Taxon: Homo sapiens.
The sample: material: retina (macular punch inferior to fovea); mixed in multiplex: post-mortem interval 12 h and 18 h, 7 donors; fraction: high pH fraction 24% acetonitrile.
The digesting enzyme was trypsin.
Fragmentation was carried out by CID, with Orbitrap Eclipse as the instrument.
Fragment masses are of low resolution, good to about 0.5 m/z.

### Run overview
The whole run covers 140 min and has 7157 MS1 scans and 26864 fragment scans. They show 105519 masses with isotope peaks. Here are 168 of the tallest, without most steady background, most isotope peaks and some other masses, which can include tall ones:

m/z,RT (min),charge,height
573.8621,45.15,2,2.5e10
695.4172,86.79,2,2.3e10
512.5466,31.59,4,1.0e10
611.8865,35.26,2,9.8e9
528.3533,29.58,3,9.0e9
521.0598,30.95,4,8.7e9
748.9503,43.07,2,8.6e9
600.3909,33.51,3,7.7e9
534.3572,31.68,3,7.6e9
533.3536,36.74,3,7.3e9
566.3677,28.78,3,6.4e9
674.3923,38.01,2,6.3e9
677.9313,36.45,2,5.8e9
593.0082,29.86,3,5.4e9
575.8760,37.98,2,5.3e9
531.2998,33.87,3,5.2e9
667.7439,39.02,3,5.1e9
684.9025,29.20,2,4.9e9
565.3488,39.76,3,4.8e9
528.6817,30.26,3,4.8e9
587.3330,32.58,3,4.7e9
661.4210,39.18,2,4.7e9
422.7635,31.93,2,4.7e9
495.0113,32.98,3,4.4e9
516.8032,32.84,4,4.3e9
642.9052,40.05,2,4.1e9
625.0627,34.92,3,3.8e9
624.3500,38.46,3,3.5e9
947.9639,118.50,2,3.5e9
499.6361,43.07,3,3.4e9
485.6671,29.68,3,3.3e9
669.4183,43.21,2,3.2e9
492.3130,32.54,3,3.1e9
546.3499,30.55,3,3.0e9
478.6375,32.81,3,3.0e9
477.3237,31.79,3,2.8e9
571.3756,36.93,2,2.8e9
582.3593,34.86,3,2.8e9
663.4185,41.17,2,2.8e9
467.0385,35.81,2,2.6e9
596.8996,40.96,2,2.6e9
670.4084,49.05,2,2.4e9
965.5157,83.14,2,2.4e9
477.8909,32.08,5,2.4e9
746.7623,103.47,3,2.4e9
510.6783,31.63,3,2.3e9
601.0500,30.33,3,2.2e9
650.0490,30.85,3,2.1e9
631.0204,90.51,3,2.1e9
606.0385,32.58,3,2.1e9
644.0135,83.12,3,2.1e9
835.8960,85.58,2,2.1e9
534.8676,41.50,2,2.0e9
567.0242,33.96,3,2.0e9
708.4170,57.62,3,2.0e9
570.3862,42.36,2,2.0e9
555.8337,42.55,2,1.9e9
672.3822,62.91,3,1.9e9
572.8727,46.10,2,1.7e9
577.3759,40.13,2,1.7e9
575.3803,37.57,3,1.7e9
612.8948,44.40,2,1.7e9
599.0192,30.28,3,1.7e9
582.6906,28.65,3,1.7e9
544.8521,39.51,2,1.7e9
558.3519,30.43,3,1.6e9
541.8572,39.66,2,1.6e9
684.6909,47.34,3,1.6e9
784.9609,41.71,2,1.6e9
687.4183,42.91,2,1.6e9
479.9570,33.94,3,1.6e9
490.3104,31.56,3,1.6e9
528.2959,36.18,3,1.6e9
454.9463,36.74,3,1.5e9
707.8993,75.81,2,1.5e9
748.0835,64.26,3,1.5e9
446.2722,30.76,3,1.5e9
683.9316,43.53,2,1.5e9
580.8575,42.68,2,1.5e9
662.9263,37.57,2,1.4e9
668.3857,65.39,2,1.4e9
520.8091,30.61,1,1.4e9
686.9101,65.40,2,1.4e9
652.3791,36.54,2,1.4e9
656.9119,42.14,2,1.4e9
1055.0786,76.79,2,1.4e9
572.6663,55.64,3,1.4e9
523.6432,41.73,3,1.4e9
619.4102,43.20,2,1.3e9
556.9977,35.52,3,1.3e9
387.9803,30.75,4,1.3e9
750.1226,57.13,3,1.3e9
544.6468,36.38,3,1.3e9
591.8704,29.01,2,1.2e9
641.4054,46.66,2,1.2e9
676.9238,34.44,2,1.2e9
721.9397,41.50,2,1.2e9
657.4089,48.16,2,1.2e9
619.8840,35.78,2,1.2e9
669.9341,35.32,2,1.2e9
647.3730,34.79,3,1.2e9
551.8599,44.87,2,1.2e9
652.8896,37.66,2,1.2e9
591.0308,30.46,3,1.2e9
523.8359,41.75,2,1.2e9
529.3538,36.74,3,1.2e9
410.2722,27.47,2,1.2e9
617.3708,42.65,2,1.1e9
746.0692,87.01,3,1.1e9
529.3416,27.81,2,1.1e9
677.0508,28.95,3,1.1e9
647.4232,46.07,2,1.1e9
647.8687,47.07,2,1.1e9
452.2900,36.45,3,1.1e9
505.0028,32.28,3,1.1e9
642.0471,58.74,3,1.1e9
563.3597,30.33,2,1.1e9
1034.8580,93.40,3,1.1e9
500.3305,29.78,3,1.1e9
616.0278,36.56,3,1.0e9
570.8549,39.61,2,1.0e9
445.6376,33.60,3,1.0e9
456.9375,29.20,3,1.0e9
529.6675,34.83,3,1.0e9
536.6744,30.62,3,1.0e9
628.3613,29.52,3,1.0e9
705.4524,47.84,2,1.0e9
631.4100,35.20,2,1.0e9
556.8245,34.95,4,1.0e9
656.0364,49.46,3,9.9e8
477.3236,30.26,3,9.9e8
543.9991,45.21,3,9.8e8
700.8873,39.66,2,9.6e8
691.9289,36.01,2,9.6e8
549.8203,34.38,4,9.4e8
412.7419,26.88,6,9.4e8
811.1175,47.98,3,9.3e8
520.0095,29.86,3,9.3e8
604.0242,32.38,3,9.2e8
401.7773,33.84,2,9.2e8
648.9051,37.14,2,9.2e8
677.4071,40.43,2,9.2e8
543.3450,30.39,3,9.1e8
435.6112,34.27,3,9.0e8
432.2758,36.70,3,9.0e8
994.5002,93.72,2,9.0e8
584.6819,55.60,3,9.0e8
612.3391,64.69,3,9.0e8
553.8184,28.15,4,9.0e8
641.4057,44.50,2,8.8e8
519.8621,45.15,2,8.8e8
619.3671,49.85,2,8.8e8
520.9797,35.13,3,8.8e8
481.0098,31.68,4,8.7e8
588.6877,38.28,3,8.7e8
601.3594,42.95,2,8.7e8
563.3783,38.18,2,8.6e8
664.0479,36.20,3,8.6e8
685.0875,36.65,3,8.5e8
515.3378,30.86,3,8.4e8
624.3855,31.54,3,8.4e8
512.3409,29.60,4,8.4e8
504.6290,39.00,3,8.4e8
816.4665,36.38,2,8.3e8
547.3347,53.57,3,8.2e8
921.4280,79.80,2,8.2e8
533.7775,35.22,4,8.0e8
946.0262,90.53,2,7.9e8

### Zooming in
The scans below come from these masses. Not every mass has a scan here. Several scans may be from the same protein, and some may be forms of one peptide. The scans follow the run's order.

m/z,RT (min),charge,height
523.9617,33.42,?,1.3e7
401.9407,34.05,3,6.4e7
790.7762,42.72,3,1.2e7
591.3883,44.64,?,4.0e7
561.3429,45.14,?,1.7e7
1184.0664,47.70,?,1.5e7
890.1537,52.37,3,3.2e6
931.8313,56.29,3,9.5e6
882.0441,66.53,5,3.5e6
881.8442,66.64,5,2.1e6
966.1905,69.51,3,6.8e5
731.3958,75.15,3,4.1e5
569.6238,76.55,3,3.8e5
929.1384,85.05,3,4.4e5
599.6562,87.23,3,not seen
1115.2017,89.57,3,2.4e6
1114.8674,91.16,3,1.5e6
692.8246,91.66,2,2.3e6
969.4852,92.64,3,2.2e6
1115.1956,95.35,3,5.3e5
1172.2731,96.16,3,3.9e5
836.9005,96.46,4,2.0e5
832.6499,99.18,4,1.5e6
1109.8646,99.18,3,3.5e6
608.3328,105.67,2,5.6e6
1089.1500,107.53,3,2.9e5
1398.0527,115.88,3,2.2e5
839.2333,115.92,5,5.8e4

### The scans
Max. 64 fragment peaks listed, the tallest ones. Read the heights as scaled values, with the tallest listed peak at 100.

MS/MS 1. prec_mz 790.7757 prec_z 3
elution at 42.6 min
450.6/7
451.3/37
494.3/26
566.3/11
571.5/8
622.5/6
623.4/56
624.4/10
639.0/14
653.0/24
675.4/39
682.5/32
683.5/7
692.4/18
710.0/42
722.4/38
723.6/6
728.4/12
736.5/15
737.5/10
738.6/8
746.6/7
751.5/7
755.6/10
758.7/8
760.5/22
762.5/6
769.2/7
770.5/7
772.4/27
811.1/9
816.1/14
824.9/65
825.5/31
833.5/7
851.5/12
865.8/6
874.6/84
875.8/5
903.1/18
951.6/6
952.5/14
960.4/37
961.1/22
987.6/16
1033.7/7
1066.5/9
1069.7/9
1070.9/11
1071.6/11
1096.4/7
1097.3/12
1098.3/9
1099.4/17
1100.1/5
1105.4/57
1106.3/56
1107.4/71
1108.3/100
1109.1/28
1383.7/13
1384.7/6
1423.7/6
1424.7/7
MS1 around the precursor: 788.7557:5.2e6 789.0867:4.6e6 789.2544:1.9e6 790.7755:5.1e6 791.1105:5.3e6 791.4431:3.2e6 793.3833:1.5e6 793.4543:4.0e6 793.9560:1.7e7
Leading candidate: (tmtpro)-K(tmtpro)YSPGYNTEVGDK(tmtpro), 99%
Fragment annotation:
451.3	y1
494.3	b3^2
566.3	y2
571.5	b5^2
623.4	y3
624.4	y3 iso1
653.0	b6^2
692.4	y10^2
710.0	b7^2
722.4	y4
723.6	y4 iso1
751.5	b8-H2O^2
760.5	b8^2
816.1	b9-H2O^2
824.9	b9^2
833.5	y5-H2O
851.5	y5
874.6	b10^2
903.1	b11^2
951.6	b12-H2O^2
952.5	y6
960.4	b12^2
987.6	b3
1066.5	y7
1383.7	y10
1384.7	y10 iso1

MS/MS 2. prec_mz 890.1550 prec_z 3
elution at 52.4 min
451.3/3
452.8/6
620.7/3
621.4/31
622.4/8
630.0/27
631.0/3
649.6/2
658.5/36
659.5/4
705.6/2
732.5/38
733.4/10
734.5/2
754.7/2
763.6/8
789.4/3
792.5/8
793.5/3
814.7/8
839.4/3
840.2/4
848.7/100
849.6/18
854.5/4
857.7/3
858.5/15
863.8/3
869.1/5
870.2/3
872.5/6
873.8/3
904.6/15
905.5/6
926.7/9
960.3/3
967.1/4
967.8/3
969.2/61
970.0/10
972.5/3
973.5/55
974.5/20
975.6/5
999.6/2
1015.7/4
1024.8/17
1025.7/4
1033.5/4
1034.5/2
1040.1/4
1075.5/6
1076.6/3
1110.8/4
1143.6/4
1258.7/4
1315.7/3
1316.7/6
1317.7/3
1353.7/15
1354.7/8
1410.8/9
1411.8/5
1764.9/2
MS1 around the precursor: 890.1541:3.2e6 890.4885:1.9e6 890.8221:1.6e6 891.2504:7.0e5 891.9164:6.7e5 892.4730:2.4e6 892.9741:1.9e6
Leading candidate: (tmtpro)-GSP(ox)GIP(ox)GAP(ox)GPIGPP(ox)GSP(ox)GLP(ox)GK(tmtpro), 65%; anything else, 35%
Fragment annotation:
451.3	y1
452.8	y6^2
621.4	y3
622.4	y3 iso1
630.0	y10^2
658.5	y11^2
732.5	b5
733.4	b5 iso1
763.6	y13^2
848.7	y15^2
904.6	y6
905.5	y6 iso1
969.2	y18^2
973.5	b8
1015.7	b20-H2O^2
1024.8	b20^2
1110.8	y21^2
1143.6	b10
1258.7	y10
1315.7	y11
1353.7	b12
1354.7	b12 iso1
1410.8	b13
1764.9	b17

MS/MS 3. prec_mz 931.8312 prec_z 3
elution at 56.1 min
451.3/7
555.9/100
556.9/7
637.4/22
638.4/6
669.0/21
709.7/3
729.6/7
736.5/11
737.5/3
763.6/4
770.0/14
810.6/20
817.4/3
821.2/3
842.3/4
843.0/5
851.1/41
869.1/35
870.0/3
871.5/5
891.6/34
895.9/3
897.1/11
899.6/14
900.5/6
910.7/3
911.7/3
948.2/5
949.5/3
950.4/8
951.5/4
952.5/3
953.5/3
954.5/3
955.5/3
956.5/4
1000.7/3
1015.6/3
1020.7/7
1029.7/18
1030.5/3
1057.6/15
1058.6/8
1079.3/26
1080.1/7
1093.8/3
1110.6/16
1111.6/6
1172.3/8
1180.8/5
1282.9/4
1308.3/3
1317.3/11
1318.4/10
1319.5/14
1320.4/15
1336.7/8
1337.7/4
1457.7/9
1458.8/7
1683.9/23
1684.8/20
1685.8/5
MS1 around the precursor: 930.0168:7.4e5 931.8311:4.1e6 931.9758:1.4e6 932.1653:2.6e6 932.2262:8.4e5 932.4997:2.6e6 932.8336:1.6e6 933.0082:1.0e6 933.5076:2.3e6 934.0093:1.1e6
Leading candidate: (tmtpro)-EK(tmtpro)EDPEPSTDGTYVWK(tmtpro), 99%
Fragment annotation:
451.3	y1
555.9	b4^2
637.4	y2
638.4	y2 iso1
669.0	b6^2
729.6	y10^2
736.5	y3
737.5	y3 iso1
869.1	b10^2
899.6	y4
900.5	y4 iso1
948.2	b12^2
955.5	y14-H2O^2
1029.7	b13^2
1057.6	y6
1058.6	y6 iso1
1079.3	b14^2
1110.6	b4
1111.6	b4 iso1
1172.3	b15^2
1180.8	y15^2
1336.7	b6
1337.7	b6 iso1
1457.7	y10
1458.8	y10 iso1
1683.9	y12
1684.8	y12 iso1

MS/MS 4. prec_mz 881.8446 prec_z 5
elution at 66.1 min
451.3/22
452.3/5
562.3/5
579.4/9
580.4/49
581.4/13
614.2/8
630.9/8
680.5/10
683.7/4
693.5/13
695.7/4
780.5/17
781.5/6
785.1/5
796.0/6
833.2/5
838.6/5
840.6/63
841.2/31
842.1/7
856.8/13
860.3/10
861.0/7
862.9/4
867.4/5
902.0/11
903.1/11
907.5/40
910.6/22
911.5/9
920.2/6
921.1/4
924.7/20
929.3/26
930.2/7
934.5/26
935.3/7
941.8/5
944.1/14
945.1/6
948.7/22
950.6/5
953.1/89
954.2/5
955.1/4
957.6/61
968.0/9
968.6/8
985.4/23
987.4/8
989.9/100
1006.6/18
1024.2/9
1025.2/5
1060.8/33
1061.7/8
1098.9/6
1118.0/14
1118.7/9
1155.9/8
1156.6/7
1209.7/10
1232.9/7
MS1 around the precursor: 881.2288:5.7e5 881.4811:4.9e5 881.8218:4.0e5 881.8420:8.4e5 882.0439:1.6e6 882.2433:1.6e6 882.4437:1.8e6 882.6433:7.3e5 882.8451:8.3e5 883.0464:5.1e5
Leading candidate: (tmtpro)-HFPEAGIHYPDSTTGDGK(tmtpro)PLATDYN(deam)GNC(cam)SLEK(tmtpro), 70%; (tmtpro)-HFPEAGIHYPDSTTGDGK(tmtpro)PLATDYNGN(deam)C(cam)SLEK(tmtpro), 10%; anything else, 20%
The site of the modification is ambiguous.
Fragment annotation under the best match:
451.3	y1
452.3	y1 iso1
562.3	y2-H2O
580.4	y2
581.4	y2 iso1
693.5	y3
780.5	y4
781.5	y4 iso1
785.1	b11^2
840.6	b18^3
910.6	b20^3
934.5	b21^3
944.1	y14^2
968.0	b22^3
1006.6	b16-H2O^2 or b23^3
1060.8	b24^3
1209.7	y8-NH3 or b28^3

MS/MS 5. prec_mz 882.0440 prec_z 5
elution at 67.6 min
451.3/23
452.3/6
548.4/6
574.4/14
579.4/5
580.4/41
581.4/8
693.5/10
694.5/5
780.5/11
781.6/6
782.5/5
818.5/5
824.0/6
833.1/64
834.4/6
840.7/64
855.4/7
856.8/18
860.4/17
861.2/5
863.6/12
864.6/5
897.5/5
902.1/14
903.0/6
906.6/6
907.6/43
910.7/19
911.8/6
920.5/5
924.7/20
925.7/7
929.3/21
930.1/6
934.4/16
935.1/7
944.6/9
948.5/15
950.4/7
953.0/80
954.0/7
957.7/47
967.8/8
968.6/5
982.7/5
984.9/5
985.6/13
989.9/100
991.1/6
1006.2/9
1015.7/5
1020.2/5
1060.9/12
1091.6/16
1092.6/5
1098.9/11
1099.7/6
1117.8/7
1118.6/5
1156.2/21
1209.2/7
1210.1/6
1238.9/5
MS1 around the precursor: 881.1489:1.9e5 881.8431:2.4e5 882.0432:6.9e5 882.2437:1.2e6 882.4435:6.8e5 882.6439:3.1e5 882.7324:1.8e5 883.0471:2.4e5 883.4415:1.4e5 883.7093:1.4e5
Leading candidate: (tmtpro)-HFPEAGIHYPDSTTGDGK(tmtpro)PLATDYN(deam)GNC(cam)SLEK(tmtpro) selected as M+1, 75%; (tmtpro)-HFPEAGIHYPDSTTGDGK(tmtpro)PLATDYNGN(deam)C(cam)SLEK(tmtpro) selected as M+1, 15%
Fragment annotation under the best match:
451.3	y1
452.3	y1 iso1
580.4	y2
581.4	y2 iso1
693.5	y3
694.5	y3 iso1
780.5	y4
781.6	y4 iso1
840.7	b18^3
910.7	b20^3
934.4	b21^3
1015.7	b16^2
1060.9	b24^3
1156.2	b27^3

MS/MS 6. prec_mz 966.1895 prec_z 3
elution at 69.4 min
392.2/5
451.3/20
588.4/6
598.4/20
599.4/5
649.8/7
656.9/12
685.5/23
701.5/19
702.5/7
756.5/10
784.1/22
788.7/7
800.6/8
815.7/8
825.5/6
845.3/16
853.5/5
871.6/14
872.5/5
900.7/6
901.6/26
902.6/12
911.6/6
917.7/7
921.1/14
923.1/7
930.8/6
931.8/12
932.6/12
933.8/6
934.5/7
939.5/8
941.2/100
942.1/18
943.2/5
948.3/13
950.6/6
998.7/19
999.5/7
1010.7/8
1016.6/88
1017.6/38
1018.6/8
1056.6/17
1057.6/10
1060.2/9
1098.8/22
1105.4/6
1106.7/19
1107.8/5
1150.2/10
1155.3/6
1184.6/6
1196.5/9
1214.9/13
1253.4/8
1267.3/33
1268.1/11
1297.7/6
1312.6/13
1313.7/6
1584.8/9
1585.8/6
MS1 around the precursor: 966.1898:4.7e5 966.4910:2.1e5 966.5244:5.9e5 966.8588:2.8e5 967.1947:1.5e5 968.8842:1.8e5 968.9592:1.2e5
Leading candidate: (tmtpro)-SPVISIDPPSSTVQQGQDASFK(tmtpro), 99%
Fragment annotation:
392.2	b1
451.3	y1
588.4	b3
598.4	y2
599.4	y2 iso1
656.9	y9^2
685.5	y3
701.5	b4
702.5	b4 iso1
756.5	y4
784.1	b13-H2O^2
800.6	y12^2
853.5	y5-H2O
871.6	y5
872.5	y5 iso1
901.6	b6
902.6	b6 iso1
921.1	b15^2
941.2	y15^2
998.7	y16^2 or b7-H2O
1016.6	b7
1017.6	b7 iso1
1056.6	y7
1057.6	y7 iso1
1098.8	y18^2
1106.7	b19^2
1150.2	b20^2
1155.3	y19^2
1184.6	y8
1214.9	b21-H2O^2
1253.4	y21^2
1297.7	b10
1312.6	y9
1313.7	y9 iso1
1584.8	b13
1585.8	b13 iso1

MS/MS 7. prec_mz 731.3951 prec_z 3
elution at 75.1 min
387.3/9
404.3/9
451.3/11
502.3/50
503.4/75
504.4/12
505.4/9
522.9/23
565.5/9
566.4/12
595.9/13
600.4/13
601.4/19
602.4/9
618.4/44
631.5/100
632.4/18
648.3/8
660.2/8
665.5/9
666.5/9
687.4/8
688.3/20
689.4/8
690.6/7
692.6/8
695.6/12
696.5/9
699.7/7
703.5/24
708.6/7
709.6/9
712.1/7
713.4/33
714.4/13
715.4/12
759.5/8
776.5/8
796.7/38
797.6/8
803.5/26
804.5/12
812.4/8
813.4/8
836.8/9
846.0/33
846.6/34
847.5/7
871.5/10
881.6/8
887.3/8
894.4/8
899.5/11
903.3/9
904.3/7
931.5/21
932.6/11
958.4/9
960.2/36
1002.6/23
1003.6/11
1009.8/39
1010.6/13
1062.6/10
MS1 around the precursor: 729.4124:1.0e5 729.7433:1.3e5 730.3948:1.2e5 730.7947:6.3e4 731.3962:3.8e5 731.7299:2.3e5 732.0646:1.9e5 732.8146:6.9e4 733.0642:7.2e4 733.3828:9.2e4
Leading candidate: (tmtpro)-VVPPDSYQAQAMVDIVR, 99%
Fragment annotation:
387.3	y3
404.3	b1
502.3	y4
503.4	b2
504.4	b2 iso1
595.9	b8^2
600.4	b3
601.4	y5
602.4	y5 iso1
631.5	b9^2
695.6	b10^2
796.7	b12^2
803.5	y7
804.5	y7 iso1
812.4	b5
871.5	a6
899.5	b6
931.5	y8
932.6	y8 iso1
960.2	b15^2
1002.6	y9
1003.6	y9 iso1
1009.8	b16^2
1062.6	b7

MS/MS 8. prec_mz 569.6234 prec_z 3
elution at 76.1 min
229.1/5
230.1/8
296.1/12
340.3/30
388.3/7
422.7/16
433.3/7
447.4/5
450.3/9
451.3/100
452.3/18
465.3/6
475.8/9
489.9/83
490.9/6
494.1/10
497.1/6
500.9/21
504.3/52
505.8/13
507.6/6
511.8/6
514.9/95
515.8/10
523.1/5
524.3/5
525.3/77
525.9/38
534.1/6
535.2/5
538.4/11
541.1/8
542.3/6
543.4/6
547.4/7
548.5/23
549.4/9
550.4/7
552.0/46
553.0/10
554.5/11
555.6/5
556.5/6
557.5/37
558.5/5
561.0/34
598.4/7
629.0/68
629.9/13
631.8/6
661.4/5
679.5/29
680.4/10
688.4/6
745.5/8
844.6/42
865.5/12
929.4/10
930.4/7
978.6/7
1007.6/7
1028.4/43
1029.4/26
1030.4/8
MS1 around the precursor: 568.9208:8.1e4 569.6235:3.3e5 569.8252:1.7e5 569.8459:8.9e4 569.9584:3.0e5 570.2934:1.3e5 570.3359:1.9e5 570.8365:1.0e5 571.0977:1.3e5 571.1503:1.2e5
Leading candidate: MHMWVEDVLDK(tmtpro), 98%
Fragment annotation:
340.3	y3^2
433.3	y1-H2O
447.4	y5^2
451.3	y1
452.3	y1 iso1
465.3	b7^2
505.8	b8-H2O^2
511.8	y6^2
514.9	b8^2
525.9	y10^3
548.5	y2-H2O
549.4	y2-H2O iso1
629.0	b10^2
661.4	y3-H2O
679.5	y3
680.4	y3 iso1
929.4	b7
930.4	b7 iso1
1028.4	b8
1029.4	b8 iso1

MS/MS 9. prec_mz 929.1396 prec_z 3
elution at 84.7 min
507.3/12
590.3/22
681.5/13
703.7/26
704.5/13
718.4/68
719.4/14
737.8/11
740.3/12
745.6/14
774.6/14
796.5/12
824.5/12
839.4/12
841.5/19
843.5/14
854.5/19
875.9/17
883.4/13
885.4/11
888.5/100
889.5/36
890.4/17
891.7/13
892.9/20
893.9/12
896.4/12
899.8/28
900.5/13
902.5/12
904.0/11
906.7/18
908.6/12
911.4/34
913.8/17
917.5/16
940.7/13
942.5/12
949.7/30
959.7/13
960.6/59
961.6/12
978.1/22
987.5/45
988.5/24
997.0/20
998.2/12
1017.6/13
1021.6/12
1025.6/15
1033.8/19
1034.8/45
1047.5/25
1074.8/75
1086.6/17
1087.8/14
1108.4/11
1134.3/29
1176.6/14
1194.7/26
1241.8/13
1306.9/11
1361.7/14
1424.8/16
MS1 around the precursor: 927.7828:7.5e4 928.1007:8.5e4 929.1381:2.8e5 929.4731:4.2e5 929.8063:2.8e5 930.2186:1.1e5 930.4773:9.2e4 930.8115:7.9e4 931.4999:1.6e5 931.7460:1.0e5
Leading candidate: (tmtpro)-LLGDASVSFTEN(deam)C(cam)VVGIQANTER, 95%
Fragment annotation:
590.3	y5
681.5	y12^2
718.4	y6
719.4	y6 iso1
774.6	b5
796.5	y14^2
841.5	b13-H2O^2
843.5	b6-H2O
888.5	y8
889.5	y8 iso1
913.8	y16^2
940.7	b15-H2O^2
942.5	b7-H2O
949.7	b15^2
960.6	b7
961.6	b7 iso1
978.1	b16^2
987.5	y9
988.5	y9 iso1
1025.6	b17-H2O^2
1034.8	b17^2
1086.6	y10
1087.8	y10 iso1
1134.3	b19^2
1176.6	b9-H2O
1194.7	b9
1241.8	b21^2
1361.7	y12
1424.8	b11

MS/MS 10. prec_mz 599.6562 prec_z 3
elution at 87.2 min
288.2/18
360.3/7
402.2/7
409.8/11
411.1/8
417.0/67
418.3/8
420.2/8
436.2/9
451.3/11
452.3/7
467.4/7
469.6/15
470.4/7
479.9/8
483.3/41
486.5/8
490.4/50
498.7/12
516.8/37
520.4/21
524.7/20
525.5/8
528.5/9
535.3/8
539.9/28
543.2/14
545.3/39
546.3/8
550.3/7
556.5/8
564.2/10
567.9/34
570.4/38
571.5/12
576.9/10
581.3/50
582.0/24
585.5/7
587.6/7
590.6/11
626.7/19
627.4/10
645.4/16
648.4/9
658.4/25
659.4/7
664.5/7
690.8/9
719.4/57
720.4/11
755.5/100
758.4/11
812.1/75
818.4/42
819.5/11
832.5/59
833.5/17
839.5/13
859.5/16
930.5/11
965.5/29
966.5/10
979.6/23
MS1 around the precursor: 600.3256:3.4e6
Leading candidate: (tmtpro)-DDLALFC(cam)LQELR, 99%
Fragment annotation:
288.2	y2
360.3	b4^2
409.8	y6^2
420.2	b1
483.3	y7^2
490.4	b6^2
535.3	b2
539.9	y8^2
545.3	y4
546.3	y4 iso1
570.4	b7^2
648.4	b3
658.4	y5
659.4	y5 iso1
690.8	b9^2
719.4	b4
720.4	b4 iso1
755.5	b10^2
812.1	b11^2
818.4	y6
819.5	y6 iso1
832.5	b5
833.5	b5 iso1
965.5	y7
966.5	y7 iso1
979.6	b6

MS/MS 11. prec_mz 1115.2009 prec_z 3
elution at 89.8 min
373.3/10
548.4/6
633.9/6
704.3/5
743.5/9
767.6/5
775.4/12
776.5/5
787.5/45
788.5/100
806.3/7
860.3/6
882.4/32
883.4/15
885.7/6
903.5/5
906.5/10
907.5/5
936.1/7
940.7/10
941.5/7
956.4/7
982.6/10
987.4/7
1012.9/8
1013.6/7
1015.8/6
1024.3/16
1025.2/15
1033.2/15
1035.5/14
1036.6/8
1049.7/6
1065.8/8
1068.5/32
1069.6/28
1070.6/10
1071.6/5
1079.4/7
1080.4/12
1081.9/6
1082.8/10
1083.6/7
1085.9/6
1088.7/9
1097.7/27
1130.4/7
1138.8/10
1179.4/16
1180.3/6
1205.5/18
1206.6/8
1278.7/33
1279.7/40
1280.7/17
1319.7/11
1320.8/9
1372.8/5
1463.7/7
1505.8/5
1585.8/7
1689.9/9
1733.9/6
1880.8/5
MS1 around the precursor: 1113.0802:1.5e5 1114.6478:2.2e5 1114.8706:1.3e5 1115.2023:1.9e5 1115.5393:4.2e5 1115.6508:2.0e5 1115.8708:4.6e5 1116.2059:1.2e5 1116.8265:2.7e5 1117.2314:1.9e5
Leading candidate: (tmtpro)-EAQAAMEGLNGQDLM(ox)GQPISVDWC(cam)FVR selected as M+1, 45%; (tmtpro)-EAQAAMEGLN(deam)GQDLM(ox)GQPISVDWC(cam)FVR, 35%; (tmtpro)-EAQAAMEGLNGQ(deam)DLM(ox)GQPISVDWC(cam)FVR, 5%
Fragment annotation under the best match:
775.4	b5
776.5	b5 iso1
882.4	y6
883.4	y6 iso1
906.5	b6
907.5	b6 iso1
940.7	b15^2
1033.2	b17^2
1035.5	b7
1036.6	b7 iso1
1068.5	y8
1205.5	b9
1206.6	b9 iso1
1278.7	y10
1279.7	b22-H2O^2
1319.7	b10
1320.8	b10 iso1
1372.8	b23-H2O^2
1463.7	y12

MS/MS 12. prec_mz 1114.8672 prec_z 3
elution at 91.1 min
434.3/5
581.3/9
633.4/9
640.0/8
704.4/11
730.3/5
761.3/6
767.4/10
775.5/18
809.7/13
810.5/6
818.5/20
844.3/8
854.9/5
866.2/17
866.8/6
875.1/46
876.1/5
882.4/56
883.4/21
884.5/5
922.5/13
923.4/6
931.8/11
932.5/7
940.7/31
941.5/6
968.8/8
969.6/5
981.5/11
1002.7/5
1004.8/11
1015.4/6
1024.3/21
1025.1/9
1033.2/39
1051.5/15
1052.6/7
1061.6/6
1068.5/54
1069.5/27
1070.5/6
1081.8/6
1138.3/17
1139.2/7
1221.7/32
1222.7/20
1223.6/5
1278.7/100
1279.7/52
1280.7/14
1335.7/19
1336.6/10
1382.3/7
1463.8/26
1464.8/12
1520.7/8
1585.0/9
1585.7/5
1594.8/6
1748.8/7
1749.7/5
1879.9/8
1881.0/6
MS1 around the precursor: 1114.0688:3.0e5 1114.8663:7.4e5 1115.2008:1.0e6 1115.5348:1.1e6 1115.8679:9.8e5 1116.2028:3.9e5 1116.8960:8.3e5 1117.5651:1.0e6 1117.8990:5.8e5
Leading candidate: (tmtpro)-EAQAAM(ox)EGLNGQDLMGQPISVDWC(cam)FVR, 99%
Fragment annotation:
434.3	b1
581.3	y4
633.4	b3
640.0	y10^2
704.4	b4
767.4	y5
775.5	b5
818.5	b13^2
866.2	b14-H2O^2
875.1	b14^2
882.4	y6
883.4	y6 iso1
922.5	b6
923.4	b6 iso1
940.7	b15^2
968.8	b16^2
981.5	y7
1004.8	y17^2
1024.3	b17-H2O^2
1033.2	b17^2
1051.5	b7
1061.6	y18^2
1068.5	y8
1069.5	y8 iso1
1081.8	b18^2
1138.3	b19^2
1221.7	b9
1222.7	b9 iso1
1278.7	y10
1279.7	y10 iso1
1335.7	b10
1336.6	b10 iso1
1463.8	y12
1464.8	y12 iso1
1520.7	b12
1585.0	b26^2
1594.8	y13
1748.8	b14
1749.7	b14 iso1
1879.9	b15
1881.0	b15 iso1

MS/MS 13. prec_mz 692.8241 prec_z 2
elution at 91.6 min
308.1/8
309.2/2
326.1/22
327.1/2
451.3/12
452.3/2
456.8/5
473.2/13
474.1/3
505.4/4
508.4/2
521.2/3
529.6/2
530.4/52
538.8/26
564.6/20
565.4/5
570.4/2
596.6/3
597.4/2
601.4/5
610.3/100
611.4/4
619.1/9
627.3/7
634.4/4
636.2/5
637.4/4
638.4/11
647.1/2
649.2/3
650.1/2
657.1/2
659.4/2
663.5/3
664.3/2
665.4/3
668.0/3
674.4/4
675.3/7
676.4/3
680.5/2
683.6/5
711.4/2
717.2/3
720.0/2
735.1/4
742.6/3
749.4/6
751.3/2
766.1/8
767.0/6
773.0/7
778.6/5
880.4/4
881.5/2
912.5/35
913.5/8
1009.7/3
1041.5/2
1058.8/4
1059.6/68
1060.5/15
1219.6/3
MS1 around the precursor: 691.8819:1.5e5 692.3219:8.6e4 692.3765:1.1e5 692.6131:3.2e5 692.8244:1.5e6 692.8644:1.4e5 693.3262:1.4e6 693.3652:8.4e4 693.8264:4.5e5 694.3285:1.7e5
Leading candidate: (tmtpro)-TVEDYFC(cam)F, 99%
Fragment annotation:
308.1	y2-H2O
326.1	y2
473.2	y3
474.1	y3 iso1
505.4	b2
634.4	b3
636.2	y4
749.4	b4
751.3	y5
880.4	y6
881.5	y6 iso1
912.5	b5
913.5	b5 iso1
1041.5	b6-H2O
1059.6	b6
1060.5	b6 iso1
1219.6	b7

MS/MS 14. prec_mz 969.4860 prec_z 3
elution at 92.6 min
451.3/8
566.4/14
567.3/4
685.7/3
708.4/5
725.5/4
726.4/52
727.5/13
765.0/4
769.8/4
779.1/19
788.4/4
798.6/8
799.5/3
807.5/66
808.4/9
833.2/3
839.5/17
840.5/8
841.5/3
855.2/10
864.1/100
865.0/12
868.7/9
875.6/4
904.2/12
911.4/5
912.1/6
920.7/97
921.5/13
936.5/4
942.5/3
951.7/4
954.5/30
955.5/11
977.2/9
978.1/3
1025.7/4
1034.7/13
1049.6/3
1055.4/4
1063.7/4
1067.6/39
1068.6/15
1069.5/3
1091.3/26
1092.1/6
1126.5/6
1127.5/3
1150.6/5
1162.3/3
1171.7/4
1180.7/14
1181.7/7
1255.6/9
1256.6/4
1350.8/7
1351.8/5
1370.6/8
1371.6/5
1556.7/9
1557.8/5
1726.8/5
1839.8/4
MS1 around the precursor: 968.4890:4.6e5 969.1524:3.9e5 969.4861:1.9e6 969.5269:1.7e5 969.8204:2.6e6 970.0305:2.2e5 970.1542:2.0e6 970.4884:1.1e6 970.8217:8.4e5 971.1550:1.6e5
Leading candidate: (tmtpro)-ATSEM(ox)NTAEDWGLILDIC(cam)DK(tmtpro), 99%
Fragment annotation:
451.3	y1
566.4	y2
567.3	y2 iso1
708.4	y3-H2O
726.4	y3
727.5	y3 iso1
779.1	b11^2
798.6	b12-H2O^2
807.5	b12^2
839.5	y4
864.1	b13^2
911.4	b14-H2O^2
920.7	b14^2
954.5	y5 or b6
977.2	y14^2 or b15^2
1034.7	b16^2
1049.6	y6-H2O
1055.4	b7
1067.6	y6
1068.6	y6 iso1
1091.3	b17^2
1126.5	b8
1127.5	b8 iso1
1180.7	y7
1181.7	y7 iso1
1255.6	b9
1256.6	b9 iso1
1350.8	y9
1351.8	y9 iso1
1370.6	b10
1371.6	b10 iso1
1556.7	b11
1557.8	b11 iso1
1726.8	b13
1839.8	b14

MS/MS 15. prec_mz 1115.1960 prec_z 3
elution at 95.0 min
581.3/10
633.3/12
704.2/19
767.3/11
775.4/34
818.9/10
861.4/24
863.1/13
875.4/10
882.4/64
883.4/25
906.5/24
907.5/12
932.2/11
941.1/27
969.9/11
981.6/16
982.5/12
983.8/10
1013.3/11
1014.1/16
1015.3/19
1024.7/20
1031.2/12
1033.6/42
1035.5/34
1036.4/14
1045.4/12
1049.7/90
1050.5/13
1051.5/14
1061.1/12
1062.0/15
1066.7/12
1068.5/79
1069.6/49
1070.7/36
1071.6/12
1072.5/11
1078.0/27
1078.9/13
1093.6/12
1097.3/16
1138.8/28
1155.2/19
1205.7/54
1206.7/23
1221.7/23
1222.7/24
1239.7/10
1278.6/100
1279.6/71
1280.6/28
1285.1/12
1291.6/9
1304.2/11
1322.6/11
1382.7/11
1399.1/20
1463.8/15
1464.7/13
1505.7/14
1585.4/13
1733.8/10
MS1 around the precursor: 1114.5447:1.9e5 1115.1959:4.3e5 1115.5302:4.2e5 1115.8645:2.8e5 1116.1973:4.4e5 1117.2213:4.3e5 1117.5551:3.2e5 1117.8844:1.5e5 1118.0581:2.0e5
Against scan 12, the neutral mass is about 0.99 Da heavier. Recurring here: scan 12's b26^2, y4, y5, y6, y7, y8, y10 and y12.
Leading candidate: (tmtpro)-EAQAAMEGLN(deam)GQDLM(ox)GQPISVDWC(cam)FVR, 55%; (tmtpro)-EAQAAM(ox)EGLN(deam)GQDLMGQPISVDWC(cam)FVR, 10%; anything else, 35%
The site of the modification is ambiguous.
Fragment annotation under the best match:
581.3	y4
633.3	b3
767.3	y5
775.4	b5
882.4	y6
883.4	y6 iso1
906.5	b6
907.5	b6 iso1
941.1	b15^2
981.6	y7
982.5	y7 iso1
1024.7	b17-H2O^2
1033.6	b17^2
1035.5	b7
1036.4	b7 iso1
1051.5	y8-NH3
1061.1	y18-H2O^2
1068.5	y8
1069.6	y8 iso1
1138.8	b19^2
1155.2	y20^2
1205.7	b9
1206.7	b9 iso1
1222.7	b21-H2O^2
1278.6	y10
1279.6	y10 iso1
1285.1	y22^2
1463.8	y12
1464.7	y12 iso1
1505.7	b12
1585.4	b26^2
1733.8	b14

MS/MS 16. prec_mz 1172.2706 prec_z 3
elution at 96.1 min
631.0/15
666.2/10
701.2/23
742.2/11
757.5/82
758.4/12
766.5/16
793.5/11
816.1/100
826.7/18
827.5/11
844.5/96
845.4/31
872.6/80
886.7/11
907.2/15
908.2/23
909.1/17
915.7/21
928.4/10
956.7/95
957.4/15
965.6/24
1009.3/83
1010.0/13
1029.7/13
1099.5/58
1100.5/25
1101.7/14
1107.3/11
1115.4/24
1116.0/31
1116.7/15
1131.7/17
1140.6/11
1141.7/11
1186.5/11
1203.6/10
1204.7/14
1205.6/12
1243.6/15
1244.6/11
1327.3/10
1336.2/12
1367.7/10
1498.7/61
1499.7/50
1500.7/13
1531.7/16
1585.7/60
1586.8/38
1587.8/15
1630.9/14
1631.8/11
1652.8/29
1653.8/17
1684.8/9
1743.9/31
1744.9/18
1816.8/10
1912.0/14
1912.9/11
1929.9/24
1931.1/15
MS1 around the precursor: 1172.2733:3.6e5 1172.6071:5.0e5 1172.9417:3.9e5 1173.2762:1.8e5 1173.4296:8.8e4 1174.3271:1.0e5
Leading candidate: (tmtpro)-AN(deam)NNIDALEASIVISVSPSAGSPSAPGSSMPIR, 30%; (tmtpro)-ANN(deam)NIDALEASIVISVSPSAGSPSAPGSSMPIR, 30%; (tmtpro)-ANNN(deam)IDALEASIVISVSPSAGSPSAPGSSMPIR, 25%; anything else, 15%
The site of the modification is ambiguous.
Fragment annotation under the best match:
631.0	b9^2
766.5	b12^2
793.5	y17^2
816.1	b13^2
844.5	y8
845.4	y8 iso1
872.6	b14^2
886.7	y19^2
956.7	b16-H2O^2
965.6	b16^2
1009.3	b17^2
1099.5	y11
1100.5	y11 iso1
1131.7	b8
1186.5	y12
1243.6	y13
1244.6	y13 iso1
1327.3	b25-H2O^2
1336.2	b25^2
1498.7	y16
1499.7	y16 iso1
1531.7	b12
1585.7	y17
1586.8	y17 iso1
1630.9	b13
1631.8	b13 iso1
1684.8	y18
1743.9	b14
1744.9	b14 iso1
1912.0	b16-H2O
1912.9	b16-H2O iso1
1929.9	b16
1931.1	b16 iso1

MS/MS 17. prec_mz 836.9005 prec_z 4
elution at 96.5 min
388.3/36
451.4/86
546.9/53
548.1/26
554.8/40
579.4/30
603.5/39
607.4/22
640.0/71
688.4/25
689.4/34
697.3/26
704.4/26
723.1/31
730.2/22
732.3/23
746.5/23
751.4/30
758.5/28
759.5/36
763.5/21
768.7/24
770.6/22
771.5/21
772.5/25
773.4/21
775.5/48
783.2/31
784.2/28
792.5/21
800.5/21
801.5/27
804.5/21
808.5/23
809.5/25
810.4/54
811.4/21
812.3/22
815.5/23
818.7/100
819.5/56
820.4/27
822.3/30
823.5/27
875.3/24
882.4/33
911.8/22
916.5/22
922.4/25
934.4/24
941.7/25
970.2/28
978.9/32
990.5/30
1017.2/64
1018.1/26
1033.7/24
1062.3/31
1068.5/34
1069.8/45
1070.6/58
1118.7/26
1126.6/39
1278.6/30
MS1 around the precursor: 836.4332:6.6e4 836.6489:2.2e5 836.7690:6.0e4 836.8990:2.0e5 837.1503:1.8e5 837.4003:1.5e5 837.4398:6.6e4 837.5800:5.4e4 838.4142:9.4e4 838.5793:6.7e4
Leading candidate: (tmtpro)-EAQAAM(ox)EGLN(deam)GQDLMGQPISVDWC(cam)FVR selected as M+1, 70%; anything else, 30%
Fragment annotation:
640.0	y10^2
704.4	b4
758.5	b5-NH3
775.5	b5
818.7	b13^2
882.4	y6
911.8	y15^2
922.4	b6
1033.7	b17^2
1062.3	y18^2
1068.5	y8
1118.7	y19^2
1278.6	y10

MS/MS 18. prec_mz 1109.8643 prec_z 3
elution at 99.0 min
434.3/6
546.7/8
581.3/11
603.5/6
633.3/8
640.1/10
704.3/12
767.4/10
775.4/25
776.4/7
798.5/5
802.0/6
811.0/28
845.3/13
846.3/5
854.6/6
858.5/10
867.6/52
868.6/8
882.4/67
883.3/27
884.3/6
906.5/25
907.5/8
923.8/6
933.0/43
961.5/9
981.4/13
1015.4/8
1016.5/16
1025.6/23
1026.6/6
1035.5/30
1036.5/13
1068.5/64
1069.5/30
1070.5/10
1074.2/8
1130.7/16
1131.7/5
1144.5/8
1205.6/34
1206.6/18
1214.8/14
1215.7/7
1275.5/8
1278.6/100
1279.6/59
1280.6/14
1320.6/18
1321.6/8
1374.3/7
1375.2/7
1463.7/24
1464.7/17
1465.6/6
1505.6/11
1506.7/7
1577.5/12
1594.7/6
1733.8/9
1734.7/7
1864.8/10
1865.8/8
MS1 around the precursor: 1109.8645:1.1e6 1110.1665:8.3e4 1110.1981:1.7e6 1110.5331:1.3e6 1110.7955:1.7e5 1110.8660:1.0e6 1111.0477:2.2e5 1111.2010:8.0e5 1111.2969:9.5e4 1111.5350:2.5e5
Against scan 12, the neutral mass is about 15.01 Da lighter. The peaks in common include scan 12's y5, y6, y7, y8, y10, y10^2, y12 and y13. Moved by the same mass, divided by the ion's charge: scan 12's b10 to 1320.6, b12 to 1505.6, b13^2 to 811.0, b14 to 1733.8, b14^2 to 867.6.
Leading candidate: (tmtpro)-EAQAAMEGLN(deam)GQDLMGQPISVDWC(cam)FVR, 95%
Fragment annotation:
434.3	b1
546.7	b8^2
581.3	y4
603.5	b9^2
633.3	b3
640.1	y10^2
704.3	b4
767.4	y5
775.4	b5
776.4	b5 iso1
802.0	b13-H2O^2
811.0	b13^2
845.3	y14-H2O^2
854.6	y14^2
858.5	b14-H2O^2
867.6	b14^2
882.4	y6
883.3	y6 iso1
906.5	b6
907.5	b6 iso1
933.0	b15^2
961.5	b16^2
981.4	y7
1016.5	b17-H2O^2
1025.6	b17^2
1035.5	b7
1036.5	b7 iso1
1068.5	y8
1069.5	y8 iso1
1074.2	b18^2
1130.7	b19^2
1205.6	b9
1206.6	b9 iso1
1214.8	b21-H2O^2
1278.6	y10
1279.6	y10 iso1
1320.6	b10
1321.6	b10 iso1
1374.3	b23^2
1463.7	y12
1464.7	y12 iso1
1505.6	b12
1506.7	b12 iso1
1577.5	b26^2
1594.7	y13
1733.8	b14
1734.7	b14 iso1
1864.8	b15
1865.8	b15 iso1

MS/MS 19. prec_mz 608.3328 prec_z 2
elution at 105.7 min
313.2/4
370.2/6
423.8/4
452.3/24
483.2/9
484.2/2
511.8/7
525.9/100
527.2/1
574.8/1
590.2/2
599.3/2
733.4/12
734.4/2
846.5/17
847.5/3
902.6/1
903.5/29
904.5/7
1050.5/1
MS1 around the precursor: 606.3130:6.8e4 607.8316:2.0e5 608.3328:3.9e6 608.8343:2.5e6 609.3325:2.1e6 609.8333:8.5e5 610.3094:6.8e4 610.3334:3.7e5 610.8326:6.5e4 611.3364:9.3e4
Leading candidate: (tmtpro)-EEGILGFF, 50%; (tmtpro)-EEGLLGFF, 50%
I/L variants: identical fragment masses.
Fragment annotation under the best match:
313.2	y2
370.2	y3
483.2	y4
484.2	y4 iso1
599.3	p-H2O^2
733.4	b4
734.4	b4 iso1
846.5	b5
847.5	b5 iso1
903.5	b6
904.5	b6 iso1
1050.5	b7

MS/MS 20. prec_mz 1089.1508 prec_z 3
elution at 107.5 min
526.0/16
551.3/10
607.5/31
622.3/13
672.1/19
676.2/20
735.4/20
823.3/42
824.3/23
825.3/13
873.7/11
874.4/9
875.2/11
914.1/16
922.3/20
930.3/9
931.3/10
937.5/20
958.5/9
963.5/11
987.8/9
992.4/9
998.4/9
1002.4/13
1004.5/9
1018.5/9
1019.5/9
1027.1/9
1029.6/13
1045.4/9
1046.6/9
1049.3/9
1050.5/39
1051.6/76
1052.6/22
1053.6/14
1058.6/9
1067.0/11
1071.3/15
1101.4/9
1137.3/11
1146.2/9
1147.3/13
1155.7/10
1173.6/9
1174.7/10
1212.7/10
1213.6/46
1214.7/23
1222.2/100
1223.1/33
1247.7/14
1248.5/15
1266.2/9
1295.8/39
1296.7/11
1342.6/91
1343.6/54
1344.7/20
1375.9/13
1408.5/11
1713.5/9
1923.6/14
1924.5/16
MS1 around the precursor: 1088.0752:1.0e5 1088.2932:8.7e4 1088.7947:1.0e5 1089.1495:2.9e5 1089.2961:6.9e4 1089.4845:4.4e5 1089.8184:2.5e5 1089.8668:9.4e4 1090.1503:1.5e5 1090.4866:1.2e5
Leading candidate: (tmtpro)-FVAISDLYEPIDDGC(cam)ESQVFC(cam)SC(cam)SY, 95%
Fragment annotation:
551.3	b2
607.5	b8^2
622.3	b3
676.2	y5
735.4	b4
823.3	y6
824.3	y6 iso1
922.3	y7
937.5	b6
1050.5	b7 or y8
1137.3	y9
1213.6	b8
1214.7	b8 iso1
1222.2	b19^2
1248.5	y10-H2O
1295.8	b20^2
1342.6	b9
1343.6	b9 iso1
1375.9	b21^2
1408.5	y11-H2O
1713.5	y14
1923.6	y16
1924.5	y16 iso1

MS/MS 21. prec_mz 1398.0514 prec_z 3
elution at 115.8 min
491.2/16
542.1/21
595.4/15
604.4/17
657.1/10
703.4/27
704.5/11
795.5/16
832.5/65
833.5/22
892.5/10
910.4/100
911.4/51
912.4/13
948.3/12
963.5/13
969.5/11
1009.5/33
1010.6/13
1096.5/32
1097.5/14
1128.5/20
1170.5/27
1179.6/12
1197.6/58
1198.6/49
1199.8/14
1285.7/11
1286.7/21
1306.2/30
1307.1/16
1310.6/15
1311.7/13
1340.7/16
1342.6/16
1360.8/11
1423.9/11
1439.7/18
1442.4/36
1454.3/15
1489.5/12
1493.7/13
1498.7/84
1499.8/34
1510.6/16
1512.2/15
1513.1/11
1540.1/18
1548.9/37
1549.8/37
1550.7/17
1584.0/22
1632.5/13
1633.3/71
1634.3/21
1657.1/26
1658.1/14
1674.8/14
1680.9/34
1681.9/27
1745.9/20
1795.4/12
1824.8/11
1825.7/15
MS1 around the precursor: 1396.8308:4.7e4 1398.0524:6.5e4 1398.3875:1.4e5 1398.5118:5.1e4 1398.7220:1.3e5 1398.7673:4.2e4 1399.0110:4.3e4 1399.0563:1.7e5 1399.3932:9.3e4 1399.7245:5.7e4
Leading candidate: (tmtpro)-WLVEPQIDDPNSNLEEAINEAEAITSVN(deam)SLGSK(tmtpro), 98%
Fragment annotation:
491.2	b1
595.4	y3
604.4	b2
703.4	b3
704.5	b3 iso1
795.5	y5
832.5	b4
833.5	b4 iso1
892.5	y6-H2O
910.4	y6
911.4	y6 iso1
969.5	y16^2
1009.5	y7
1010.6	y7 iso1
1096.5	y8
1097.5	y8 iso1
1128.5	b17^2
1170.5	b7
1179.6	y9-H2O
1197.6	y9
1198.6	y9 iso1
1285.7	b8
1306.2	b20^2
1310.6	y10
1311.7	y10 iso1
1454.3	y25^2
1493.7	y12-NH3
1498.7	b24^2
1512.2	y26^2
1548.9	b25^2
1632.5	y28^2
1680.9	y29^2
1824.8	y15

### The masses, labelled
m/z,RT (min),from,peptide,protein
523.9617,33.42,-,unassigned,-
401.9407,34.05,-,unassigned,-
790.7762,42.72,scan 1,(tmtpro)-K(tmtpro)YSPGYNTEVGDK(tmtpro),NDUFA10
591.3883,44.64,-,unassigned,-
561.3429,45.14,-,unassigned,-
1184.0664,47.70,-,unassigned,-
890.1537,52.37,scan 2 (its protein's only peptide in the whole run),(tmtpro)-GSP(ox)GIP(ox)GAP(ox)GPIGPP(ox)GSP(ox)GLP(ox)GK(tmtpro) (uncertain),"COL4A5, if the peptide is right (rests on one peptide)"
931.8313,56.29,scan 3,(tmtpro)-EK(tmtpro)EDPEPSTDGTYVWK(tmtpro),PCYOX1
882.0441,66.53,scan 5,(tmtpro)-HFPEAGIHYPDSTTGDGK(tmtpro)PLATDYN(deam)GNC(cam)SLEK(tmtpro) selected as M+1 (uncertain),NDUFA10
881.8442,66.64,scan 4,(tmtpro)-HFPEAGIHYPDSTTGDGK(tmtpro)PLATDYN(deam)GNC(cam)SLEK(tmtpro) (uncertain),"NDUFA10, if the peptide is right"
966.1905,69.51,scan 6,(tmtpro)-SPVISIDPPSSTVQQGQDASFK(tmtpro),HSPG2
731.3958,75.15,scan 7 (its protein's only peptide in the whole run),(tmtpro)-VVPPDSYQAQAMVDIVR,GRM6 (rests on one peptide)
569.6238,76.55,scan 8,MHMWVEDVLDK(tmtpro),PCYOX1
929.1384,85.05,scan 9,(tmtpro)-LLGDASVSFTEN(deam)C(cam)VVGIQANTER,FH
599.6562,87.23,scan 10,(tmtpro)-DDLALFC(cam)LQELR,EMC2
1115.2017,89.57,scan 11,(tmtpro)-EAQAAMEGLNGQDLM(ox)GQPISVDWC(cam)FVR selected as M+1 (modification uncertain),RBM8A
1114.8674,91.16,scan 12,(tmtpro)-EAQAAM(ox)EGLNGQDLMGQPISVDWC(cam)FVR,RBM8A
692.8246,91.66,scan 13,(tmtpro)-TVEDYFC(cam)F,GTF2I
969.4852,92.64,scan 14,(tmtpro)-ATSEM(ox)NTAEDWGLILDIC(cam)DK(tmtpro),STAM
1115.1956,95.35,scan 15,(tmtpro)-EAQAAMEGLN(deam)GQDLM(ox)GQPISVDWC(cam)FVR (uncertain),"RBM8A, if the peptide is right"
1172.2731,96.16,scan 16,(tmtpro)-AN(deam)NNIDALEASIVISVSPSAGSPSAPGSSMPIR (site uncertain),HSPG2
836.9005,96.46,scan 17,(tmtpro)-EAQAAM(ox)EGLN(deam)GQDLMGQPISVDWC(cam)FVR selected as M+1 (uncertain),"RBM8A, if the peptide is right"
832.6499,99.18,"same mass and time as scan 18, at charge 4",(tmtpro)-EAQAAMEGLN(deam)GQDLMGQPISVDWC(cam)FVR,RBM8A
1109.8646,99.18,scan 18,(tmtpro)-EAQAAMEGLN(deam)GQDLMGQPISVDWC(cam)FVR,RBM8A
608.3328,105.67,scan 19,(tmtpro)-EEGILGFF (I or L uncertain),MTCH2 (or a close relative)
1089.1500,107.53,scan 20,(tmtpro)-FVAISDLYEPIDDGC(cam)ESQVFC(cam)SC(cam)SY,GDI1
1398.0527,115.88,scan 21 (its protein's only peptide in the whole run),(tmtpro)-WLVEPQIDDPNSNLEEAINEAEAITSVN(deam)SLGSK(tmtpro),ENDOD1 (rests on one peptide)
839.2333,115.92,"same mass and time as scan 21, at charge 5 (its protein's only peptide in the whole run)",(tmtpro)-WLVEPQIDDPNSNLEEAINEAEAITSVN(deam)SLGSK(tmtpro),ENDOD1 (rests on one peptide)

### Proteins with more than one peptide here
- Scans 1 and 5: 2 peptides of NADH dehydrogenase [ubiquinone] 1 alpha subcomplex subunit 10, mitochondrial (NDUFA10, O95299). These scans cover residues 85-116 and 338-350 of its 355 residues. Scan 4 may belong here too.
- Scans 3 and 8: 2 peptides of Prenylcysteine oxidase 1 (PCYOX1, Q9UHG3). These scans cover residues 152-162 and 391-406 of its 505 residues.
- Scans 6 and 16: 2 peptides of Basement membrane-specific heparan sulfate proteoglycan core protein (HSPG2, P98160). These scans cover residues 2698-2730 and 3021-3042 of its 4391 residues.